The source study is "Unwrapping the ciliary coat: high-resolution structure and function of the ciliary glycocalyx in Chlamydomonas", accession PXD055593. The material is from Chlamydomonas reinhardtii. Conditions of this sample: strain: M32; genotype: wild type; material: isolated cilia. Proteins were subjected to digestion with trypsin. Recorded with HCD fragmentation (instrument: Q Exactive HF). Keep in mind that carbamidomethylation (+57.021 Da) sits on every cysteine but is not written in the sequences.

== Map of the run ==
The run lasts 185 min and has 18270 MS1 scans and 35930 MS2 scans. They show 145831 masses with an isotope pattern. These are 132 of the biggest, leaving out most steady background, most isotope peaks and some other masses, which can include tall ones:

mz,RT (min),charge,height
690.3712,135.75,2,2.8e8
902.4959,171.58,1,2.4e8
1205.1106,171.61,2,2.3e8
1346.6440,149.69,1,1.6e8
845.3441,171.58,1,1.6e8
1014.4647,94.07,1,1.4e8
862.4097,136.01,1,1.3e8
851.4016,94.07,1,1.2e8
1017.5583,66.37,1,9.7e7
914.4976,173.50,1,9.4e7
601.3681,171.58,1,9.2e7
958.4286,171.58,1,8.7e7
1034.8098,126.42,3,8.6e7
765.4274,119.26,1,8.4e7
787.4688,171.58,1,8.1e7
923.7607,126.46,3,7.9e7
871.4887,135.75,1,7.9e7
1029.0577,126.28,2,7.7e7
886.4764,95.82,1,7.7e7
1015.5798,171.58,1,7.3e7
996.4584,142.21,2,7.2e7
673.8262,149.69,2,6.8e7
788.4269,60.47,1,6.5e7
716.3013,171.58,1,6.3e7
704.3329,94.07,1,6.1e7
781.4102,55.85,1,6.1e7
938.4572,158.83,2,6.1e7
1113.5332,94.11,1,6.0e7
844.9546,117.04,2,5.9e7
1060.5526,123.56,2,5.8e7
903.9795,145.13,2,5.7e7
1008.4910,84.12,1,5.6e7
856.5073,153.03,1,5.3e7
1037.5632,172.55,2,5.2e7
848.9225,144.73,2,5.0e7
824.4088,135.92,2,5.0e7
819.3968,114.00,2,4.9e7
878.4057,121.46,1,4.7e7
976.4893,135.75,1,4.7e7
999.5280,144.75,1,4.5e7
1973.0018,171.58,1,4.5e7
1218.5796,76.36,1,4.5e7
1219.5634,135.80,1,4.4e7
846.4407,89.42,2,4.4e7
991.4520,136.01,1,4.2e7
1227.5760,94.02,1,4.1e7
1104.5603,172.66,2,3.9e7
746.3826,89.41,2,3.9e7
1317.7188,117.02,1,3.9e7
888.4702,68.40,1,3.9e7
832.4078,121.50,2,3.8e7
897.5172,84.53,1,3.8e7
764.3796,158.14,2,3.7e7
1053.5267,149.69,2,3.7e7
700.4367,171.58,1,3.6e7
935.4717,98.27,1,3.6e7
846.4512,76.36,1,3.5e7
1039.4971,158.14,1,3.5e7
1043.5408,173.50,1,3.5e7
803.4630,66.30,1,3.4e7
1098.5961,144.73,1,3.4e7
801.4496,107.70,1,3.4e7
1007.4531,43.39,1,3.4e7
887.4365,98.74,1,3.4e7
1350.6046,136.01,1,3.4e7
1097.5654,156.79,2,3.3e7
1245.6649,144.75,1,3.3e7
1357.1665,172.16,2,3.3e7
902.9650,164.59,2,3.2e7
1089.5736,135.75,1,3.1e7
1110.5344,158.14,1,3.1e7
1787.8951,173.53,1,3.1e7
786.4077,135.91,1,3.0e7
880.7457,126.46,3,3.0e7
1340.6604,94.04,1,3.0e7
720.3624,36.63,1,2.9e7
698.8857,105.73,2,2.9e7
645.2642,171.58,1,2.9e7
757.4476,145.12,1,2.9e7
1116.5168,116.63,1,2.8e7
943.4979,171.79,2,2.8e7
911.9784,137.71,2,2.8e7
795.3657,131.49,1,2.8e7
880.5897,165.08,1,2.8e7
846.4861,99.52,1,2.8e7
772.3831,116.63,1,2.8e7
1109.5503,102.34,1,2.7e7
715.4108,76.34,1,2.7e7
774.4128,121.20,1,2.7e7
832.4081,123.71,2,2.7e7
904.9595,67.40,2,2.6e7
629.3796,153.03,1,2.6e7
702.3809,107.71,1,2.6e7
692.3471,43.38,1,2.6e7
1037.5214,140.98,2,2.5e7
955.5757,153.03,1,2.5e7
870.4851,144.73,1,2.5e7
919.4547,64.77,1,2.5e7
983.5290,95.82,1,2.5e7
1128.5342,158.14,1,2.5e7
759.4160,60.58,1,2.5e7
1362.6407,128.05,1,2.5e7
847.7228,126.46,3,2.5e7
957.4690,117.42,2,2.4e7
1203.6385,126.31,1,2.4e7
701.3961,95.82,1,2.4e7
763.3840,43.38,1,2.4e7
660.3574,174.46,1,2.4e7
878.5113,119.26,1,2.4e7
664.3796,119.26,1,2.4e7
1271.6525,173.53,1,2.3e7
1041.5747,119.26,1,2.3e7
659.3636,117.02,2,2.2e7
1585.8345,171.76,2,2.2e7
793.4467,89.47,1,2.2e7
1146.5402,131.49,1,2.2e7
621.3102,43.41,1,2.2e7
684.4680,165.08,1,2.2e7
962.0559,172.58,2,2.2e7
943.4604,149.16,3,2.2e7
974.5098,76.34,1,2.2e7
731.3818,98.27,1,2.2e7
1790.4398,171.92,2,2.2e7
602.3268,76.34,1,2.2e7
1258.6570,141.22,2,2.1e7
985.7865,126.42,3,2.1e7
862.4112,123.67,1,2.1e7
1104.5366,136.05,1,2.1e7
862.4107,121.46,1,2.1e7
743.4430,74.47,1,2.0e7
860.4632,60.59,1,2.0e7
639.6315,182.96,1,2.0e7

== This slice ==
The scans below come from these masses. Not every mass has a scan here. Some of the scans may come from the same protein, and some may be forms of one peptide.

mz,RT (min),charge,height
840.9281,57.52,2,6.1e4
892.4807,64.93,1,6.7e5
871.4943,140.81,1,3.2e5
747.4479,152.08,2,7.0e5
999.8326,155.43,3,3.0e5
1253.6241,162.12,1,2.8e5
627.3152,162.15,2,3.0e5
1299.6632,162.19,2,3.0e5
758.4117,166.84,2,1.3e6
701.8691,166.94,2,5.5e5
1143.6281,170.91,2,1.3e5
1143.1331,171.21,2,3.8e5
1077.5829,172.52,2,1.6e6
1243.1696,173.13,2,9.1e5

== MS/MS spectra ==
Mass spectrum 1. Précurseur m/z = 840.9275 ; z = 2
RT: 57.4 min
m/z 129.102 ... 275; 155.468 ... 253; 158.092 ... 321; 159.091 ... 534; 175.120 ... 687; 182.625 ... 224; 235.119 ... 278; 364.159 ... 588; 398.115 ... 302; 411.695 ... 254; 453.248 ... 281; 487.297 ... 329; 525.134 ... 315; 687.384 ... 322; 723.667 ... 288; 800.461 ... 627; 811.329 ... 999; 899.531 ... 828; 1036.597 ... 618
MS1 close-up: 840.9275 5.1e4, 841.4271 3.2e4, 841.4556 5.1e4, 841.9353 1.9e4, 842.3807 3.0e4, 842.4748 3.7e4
Putative peptide: WDNQTHVIAESRPK (90%)
Protein: Uncharacterized protein (CHLRE_09g392282v5, A0A2K3DE97)
What each peak is: y1-18 at 129.10 | immonium W at 159.09 | y4 at 487.30 | y6 at 687.38 | y7 at 800.46 | y8 at 899.53 | y9 at 1036.60

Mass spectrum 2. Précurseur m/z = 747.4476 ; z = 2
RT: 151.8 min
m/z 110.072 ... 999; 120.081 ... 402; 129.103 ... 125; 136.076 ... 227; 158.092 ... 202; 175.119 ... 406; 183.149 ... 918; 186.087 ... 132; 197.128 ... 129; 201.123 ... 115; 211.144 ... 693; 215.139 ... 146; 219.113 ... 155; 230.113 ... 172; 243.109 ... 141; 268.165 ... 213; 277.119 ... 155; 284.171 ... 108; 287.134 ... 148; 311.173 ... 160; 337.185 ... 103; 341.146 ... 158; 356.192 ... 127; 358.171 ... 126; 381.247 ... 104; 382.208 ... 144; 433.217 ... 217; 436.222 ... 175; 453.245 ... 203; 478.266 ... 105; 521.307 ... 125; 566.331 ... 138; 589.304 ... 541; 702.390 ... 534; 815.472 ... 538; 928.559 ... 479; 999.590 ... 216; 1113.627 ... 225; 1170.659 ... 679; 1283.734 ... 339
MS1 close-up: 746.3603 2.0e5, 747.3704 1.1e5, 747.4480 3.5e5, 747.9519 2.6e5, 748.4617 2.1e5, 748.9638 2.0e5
Putative peptide: LPLGNALLLGVGGSGR (99%)
Protein: Uncharacterized protein (CHLRE_09g392282v5, A0A2K3DE97)
What each peak is: y1-17 at 158.09 | y1 at 175.12 | a2 at 183.15 | internal NA at 186.09 | b2 at 211.14 | internal GNA at 243.11 | internal PLG at 268.17 | internal LGNA at 356.19 | b4 at 381.25 | internal PLGN at 382.21 | y5 at 433.22 | internal PLGNA at 453.25 | b5-17 at 478.27 | b6 at 566.33 | y7 at 589.30 | y8 at 702.39 | y9 at 815.47 | y10 at 928.56 | y11 at 999.59 | y12 at 1113.63 | y13 at 1170.66 | y14 at 1283.73

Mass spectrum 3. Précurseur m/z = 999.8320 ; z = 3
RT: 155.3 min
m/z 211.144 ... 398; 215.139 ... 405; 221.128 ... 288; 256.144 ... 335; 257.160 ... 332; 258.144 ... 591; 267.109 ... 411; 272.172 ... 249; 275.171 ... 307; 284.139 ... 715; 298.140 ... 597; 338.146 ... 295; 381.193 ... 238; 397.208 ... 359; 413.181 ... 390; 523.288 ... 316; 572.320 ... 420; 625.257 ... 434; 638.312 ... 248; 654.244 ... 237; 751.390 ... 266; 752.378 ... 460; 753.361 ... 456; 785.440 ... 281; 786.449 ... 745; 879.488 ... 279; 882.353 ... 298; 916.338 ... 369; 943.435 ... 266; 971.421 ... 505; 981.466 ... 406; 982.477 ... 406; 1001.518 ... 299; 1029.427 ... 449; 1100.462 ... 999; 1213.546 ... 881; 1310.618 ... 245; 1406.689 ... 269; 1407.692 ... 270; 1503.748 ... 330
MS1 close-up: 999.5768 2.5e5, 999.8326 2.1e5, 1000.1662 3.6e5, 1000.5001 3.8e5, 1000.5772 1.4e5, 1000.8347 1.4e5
Putative peptide: AIFDSNDAHELPLAPPWEDKLDTFQK (90%)
Protein: Uncharacterized protein (CHLRE_09g392282v5, A0A2K3DE97)
What each peak is: y2-18 at 257.16 | y2-17 at 258.14 | y2 at 275.17 | internal AHE at 338.15 | internal PPW at 381.19 | internal PWE at 413.18 | y4 at 523.29 | internal PPWED at 625.26 | y5 at 638.31 | y6 at 751.39 | y12^2+ at 752.38 | y7 at 879.49 | b9 at 971.42 | b10 at 1100.46 | b11 at 1213.55 | b12 at 1310.62 | y11 at 1406.69 | y11 iso1 at 1407.69 | y12 at 1503.75

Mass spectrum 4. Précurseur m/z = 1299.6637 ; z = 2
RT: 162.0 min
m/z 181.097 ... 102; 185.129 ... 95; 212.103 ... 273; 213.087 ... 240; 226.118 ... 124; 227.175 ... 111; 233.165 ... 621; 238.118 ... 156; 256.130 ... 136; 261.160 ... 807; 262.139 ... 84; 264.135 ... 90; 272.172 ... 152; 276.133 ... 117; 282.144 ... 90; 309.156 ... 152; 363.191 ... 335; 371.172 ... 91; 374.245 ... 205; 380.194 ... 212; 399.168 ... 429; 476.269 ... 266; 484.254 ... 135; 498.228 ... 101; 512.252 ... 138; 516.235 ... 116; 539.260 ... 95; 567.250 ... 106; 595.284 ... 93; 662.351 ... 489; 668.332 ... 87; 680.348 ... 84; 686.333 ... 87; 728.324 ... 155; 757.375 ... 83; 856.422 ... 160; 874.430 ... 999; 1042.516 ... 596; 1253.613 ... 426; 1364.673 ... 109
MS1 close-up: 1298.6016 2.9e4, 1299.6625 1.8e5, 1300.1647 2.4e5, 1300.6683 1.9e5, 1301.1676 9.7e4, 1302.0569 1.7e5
Putative peptide: FLLAGPTTSELSQPNPAPDWLTDK (90%)
Protein: Uncharacterized protein (CHLRE_09g392282v5, A0A2K3DE97)
What each peak is: internal LA at 185.13 | internal PN at 212.10 | internal PD at 213.09 | internal QP at 226.12 | internal LL at 227.18 | a2 at 233.17 | internal GPT-18 at 238.12 | internal GPT at 256.13 | b2 at 261.16 | y2 at 262.14 | internal PNP at 309.16 | y3 at 363.19 | b3 at 374.25 | internal PNPA at 380.19 | internal PDW at 399.17 | y4 at 476.27 | internal PDWL at 512.25 | y5 at 662.35 | internal PDWLTD at 728.32 | y7-18 at 856.42 | y7 at 874.43 | y9 at 1042.52 | y11 at 1253.61

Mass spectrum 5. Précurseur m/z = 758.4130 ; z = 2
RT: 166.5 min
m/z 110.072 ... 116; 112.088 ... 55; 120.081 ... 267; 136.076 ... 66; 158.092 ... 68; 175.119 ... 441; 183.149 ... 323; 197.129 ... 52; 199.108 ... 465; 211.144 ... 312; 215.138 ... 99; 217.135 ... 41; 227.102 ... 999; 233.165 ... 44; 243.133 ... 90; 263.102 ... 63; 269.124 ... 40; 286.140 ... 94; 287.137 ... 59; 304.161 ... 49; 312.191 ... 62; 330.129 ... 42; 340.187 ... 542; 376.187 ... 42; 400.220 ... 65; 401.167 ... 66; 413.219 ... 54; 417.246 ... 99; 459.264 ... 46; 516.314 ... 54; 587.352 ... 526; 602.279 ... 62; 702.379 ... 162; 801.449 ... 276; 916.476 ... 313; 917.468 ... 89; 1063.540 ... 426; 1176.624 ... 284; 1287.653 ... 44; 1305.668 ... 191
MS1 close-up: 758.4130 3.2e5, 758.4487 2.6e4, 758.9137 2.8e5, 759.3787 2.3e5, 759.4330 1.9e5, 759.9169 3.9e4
Putative peptide: LPELFDVDAVIER (99%)
Protein: Uncharacterized protein (CHLRE_09g392282v5, A0A2K3DE97)
What each peak is: immonium R-17 at 112.09 | immonium F at 120.08 | y1-17 at 158.09 | y1 at 175.12 | a2 at 183.15 | internal PE-28 at 199.11 | b2 at 211.14 | internal EL-28 at 215.14 | internal PE at 227.10 | internal EL at 243.13 | internal FD at 263.10 | internal VDA at 286.14 | y2-17 at 287.14 | y2 at 304.16 | a3 at 312.19 | internal DVD at 330.13 | b3 at 340.19 | internal LFD at 376.19 | y3-17 at 400.22 | internal DVDA at 401.17 | y3 at 417.25 | y4 at 516.31 | y5 at 587.35 | internal PELFD at 602.28 | y6 at 702.38 | y7 at 801.45 | y8 at 916.48 | y9 at 1063.54 | y10 at 1176.62 | y11-18 at 1287.65 | y11 at 1305.67

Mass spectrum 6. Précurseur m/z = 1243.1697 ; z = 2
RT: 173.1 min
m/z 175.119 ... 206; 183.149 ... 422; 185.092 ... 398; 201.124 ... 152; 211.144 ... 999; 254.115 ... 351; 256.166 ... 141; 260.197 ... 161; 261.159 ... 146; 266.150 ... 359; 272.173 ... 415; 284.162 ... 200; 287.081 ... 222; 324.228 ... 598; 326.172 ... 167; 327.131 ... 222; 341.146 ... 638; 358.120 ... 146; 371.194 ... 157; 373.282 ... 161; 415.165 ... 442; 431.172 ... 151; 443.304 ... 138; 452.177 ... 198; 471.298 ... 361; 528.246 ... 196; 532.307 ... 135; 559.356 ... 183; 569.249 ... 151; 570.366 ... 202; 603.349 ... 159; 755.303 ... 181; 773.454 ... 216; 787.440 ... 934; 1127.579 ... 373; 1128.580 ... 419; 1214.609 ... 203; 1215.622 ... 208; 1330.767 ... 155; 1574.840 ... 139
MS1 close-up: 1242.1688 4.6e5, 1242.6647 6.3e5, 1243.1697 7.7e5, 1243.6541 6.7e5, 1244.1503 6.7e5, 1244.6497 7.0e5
Putative peptide: ESSPSVPLIFVLSPGADPMADLLK isolated at M+2 (90%)
Protein: Uncharacterized protein (CHLRE_09g392282v5, A0A2K3DE97)
What each peak is: y2 at 260.20 | y3 at 373.28 | y7 at 787.44 | y11 at 1127.58 | y11 iso1 at 1128.58 | y12 at 1214.61 | y12 iso1 at 1215.62

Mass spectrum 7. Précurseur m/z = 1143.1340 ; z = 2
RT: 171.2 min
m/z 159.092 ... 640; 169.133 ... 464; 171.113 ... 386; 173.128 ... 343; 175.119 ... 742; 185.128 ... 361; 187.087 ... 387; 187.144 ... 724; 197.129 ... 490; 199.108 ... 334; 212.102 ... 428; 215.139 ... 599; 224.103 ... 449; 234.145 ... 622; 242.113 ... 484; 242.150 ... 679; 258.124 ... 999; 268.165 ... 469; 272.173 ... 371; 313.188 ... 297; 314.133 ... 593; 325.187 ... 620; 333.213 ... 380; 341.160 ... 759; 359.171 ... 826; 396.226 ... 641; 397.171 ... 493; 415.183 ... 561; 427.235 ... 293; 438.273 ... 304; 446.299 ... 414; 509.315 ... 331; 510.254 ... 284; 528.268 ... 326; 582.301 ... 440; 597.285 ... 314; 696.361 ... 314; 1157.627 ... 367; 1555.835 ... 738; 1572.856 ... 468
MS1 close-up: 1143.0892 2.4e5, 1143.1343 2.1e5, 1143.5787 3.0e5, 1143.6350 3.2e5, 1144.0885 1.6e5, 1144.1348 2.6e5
Putative peptide: AWTIAGLPTDTLSVENGIIVSK (90%)
Protein: Uncharacterized protein (CHLRE_09g392282v5, A0A2K3DE97)
What each peak is: immonium W at 159.09 | y2 at 234.15 | internal IAG at 242.15 | b2 at 258.12 | internal GLP at 268.17 | internal PTD at 314.13 | y3 at 333.21 | b3-18 at 341.16 | b3 at 359.17 | internal PTDT at 415.18 | y4 at 446.30 | internal PTDTL at 528.27 | b6-18 at 582.30 | y15-17 at 1555.84 | y15 at 1572.86

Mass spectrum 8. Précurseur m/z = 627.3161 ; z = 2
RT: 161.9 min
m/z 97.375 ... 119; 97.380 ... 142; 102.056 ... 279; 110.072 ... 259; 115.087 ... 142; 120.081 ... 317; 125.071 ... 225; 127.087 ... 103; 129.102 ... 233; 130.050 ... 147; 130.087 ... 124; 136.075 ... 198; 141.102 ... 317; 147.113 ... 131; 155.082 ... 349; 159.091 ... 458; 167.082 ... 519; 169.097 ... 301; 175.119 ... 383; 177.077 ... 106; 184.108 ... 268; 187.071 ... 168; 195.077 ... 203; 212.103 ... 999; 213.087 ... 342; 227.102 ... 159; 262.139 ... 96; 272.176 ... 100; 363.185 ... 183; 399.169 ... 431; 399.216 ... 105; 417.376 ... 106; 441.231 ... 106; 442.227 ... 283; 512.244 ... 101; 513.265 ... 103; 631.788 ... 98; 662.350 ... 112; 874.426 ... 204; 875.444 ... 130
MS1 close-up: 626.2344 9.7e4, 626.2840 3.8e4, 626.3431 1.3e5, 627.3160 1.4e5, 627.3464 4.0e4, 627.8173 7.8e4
Compared with scan 4, this peptide measures about 1344.70 Da lighter. Recurring here: that scan's y2, y3, y5 and y7.
Putative peptide: PNPAPDWLTDK (99%)
Protein: Uncharacterized protein (CHLRE_09g392282v5, A0A2K3DE97)
What each peak is: y1-18 at 129.10 | y1-17 at 130.09 | y1 at 147.11 | immonium W at 159.09 | a2 at 184.11 | b2-17 at 195.08 | b2 at 212.10 | y2 at 262.14 | y3 at 363.19 | internal PDW at 399.17 | y5 at 662.35 | y7 at 874.43

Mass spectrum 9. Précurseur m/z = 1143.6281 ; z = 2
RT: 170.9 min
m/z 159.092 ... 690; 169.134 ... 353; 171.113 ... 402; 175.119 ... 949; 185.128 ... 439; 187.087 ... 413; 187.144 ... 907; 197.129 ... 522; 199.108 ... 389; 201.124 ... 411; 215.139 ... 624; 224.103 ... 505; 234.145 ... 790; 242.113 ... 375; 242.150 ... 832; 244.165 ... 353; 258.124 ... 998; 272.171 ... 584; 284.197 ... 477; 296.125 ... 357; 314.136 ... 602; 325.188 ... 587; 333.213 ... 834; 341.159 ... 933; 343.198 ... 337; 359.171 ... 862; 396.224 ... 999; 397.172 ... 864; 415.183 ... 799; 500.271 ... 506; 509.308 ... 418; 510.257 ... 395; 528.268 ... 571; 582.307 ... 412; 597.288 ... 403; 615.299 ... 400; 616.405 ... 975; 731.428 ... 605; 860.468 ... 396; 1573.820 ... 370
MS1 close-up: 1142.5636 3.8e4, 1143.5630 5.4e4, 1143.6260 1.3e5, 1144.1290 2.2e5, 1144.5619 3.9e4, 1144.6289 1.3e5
Relative to scan 7, this peptide measures about 0.99 Da heavier. Shared peaks include that scan's b2, b3, y2 and y3. Shifted by that mass: that scan's y15 to 1573.82.
Putative peptide: AWTIAGLPTDTLSVEN[Deamidated]GIIVSK (90%)
Protein: Uncharacterized protein (CHLRE_09g392282v5, A0A2K3DE97)
What each peak is: immonium W at 159.09 | y2 at 234.15 | internal IAG at 242.15 | b2 at 258.12 | internal GII at 284.20 | internal PTD-18 at 296.13 | internal PTD at 314.14 | y3 at 333.21 | b3-18 at 341.16 | internal TIAG at 343.20 | b3 at 359.17 | internal PTDT at 415.18 | internal PTDTL at 528.27 | b6-18 at 582.31 | internal PTDTLS at 615.30 | y6 at 616.41 | y7 at 731.43 | y8 at 860.47 | y15 at 1573.82

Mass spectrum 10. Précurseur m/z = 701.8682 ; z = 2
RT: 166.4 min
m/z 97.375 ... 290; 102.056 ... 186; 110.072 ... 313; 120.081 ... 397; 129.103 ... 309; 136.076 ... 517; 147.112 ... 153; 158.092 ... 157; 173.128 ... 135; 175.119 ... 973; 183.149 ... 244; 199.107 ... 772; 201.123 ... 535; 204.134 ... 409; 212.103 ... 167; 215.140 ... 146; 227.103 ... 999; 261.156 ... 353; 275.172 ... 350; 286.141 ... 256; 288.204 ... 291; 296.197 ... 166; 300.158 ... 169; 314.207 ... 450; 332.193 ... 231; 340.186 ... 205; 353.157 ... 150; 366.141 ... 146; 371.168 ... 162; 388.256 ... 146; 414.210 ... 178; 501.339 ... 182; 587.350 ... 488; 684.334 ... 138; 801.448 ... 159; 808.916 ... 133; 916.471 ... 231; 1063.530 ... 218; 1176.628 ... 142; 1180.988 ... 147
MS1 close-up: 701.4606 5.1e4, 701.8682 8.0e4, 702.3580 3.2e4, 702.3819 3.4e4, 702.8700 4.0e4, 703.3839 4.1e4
Relative to scan 5, the neutral mass is about 113.09 Da lighter. Shared peaks include scan 5's y1, y5, y7, y8 and y10. Shifted by that mass: that scan's b3 to 227.10 (b2 here).
Putative peptide: PELFDVDAVIER (99%)
Protein: Uncharacterized protein (CHLRE_09g392282v5, A0A2K3DE97)
What each peak is: immonium E at 102.06 | immonium F at 120.08 | y1-17 at 158.09 | y1 at 175.12 | a2 at 199.11 | b2 at 227.10 | internal VDA at 286.14 | b3 at 340.19 | y5 at 587.35 | y7 at 801.45 | y8 at 916.47 | y10 at 1176.63

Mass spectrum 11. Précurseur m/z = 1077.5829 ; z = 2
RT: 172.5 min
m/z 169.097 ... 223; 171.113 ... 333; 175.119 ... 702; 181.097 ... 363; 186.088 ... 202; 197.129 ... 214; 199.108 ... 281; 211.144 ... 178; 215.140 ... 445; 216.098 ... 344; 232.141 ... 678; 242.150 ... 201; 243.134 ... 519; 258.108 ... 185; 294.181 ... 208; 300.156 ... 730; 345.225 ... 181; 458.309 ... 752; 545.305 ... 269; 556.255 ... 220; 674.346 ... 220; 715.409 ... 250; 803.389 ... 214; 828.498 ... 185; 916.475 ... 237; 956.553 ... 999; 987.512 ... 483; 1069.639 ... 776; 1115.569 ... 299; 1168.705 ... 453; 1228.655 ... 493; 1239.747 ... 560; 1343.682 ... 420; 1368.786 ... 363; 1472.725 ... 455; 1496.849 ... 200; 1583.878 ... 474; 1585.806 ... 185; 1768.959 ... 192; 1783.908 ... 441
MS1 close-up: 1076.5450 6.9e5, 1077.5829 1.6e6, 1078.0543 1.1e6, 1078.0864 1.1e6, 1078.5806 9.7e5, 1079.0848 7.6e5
Putative peptide: VASGAGQSQEAVIGALAADILGR (99%)
Protein: Uncharacterized protein (CHLRE_09g392282v5, A0A2K3DE97)
What each peak is: b2 at 171.11 | y1 at 175.12 | internal GQ at 186.09 | internal QS at 216.10 | y2 at 232.14 | internal IGA at 242.15 | internal QE at 258.11 | internal EAV at 300.16 | y3 at 345.23 | y4 at 458.31 | y7 at 715.41 | y8 at 828.50 | y10 at 956.55 | y11 at 1069.64 | y12 at 1168.71 | y13 at 1239.75 | y14 at 1368.79 | y15 at 1496.85 | y16 at 1583.88 | y18 at 1768.96

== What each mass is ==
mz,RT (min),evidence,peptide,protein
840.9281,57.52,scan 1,WDNQTHVIAESRPK,Uncharacterized protein (A0A2K3DE97)
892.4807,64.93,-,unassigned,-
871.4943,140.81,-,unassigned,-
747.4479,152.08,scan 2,LPLGNALLLGVGGSGR,Uncharacterized protein (A0A2K3DE97)
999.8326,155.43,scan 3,AIFDSNDAHELPLAPPWEDKLDTFQK,Uncharacterized protein (A0A2K3DE97)
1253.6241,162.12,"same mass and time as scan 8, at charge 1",PNPAPDWLTDK,Uncharacterized protein (A0A2K3DE97)
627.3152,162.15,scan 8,PNPAPDWLTDK,Uncharacterized protein (A0A2K3DE97)
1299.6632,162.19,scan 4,FLLAGPTTSELSQPNPAPDWLTDK,Uncharacterized protein (A0A2K3DE97)
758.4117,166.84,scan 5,LPELFDVDAVIER,Uncharacterized protein (A0A2K3DE97)
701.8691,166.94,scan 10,PELFDVDAVIER,Uncharacterized protein (A0A2K3DE97)
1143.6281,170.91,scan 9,AWTIAGLPTDTLSVEN[Deamidated]GIIVSK,Uncharacterized protein (A0A2K3DE97)
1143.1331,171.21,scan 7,AWTIAGLPTDTLSVENGIIVSK,Uncharacterized protein (A0A2K3DE97)
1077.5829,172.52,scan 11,VASGAGQSQEAVIGALAADILGR,Uncharacterized protein (A0A2K3DE97)
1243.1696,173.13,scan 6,ESSPSVPLIFVLSPGADPMADLLK isolated at M+2,Uncharacterized protein (A0A2K3DE97)

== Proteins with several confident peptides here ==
- Scans 1, 2, 3, 4, 5, 6, 7, 8, 9, 10 and 11: 10 peptides of Uncharacterized protein (CHLRE_09g392282v5, A0A2K3DE97). These scans cover residues 2463-2478, 3092-3113, 3434-3457, 3487-3512, 3554-3577, 3865-3900 and 4066-4079 of its 4165 residues.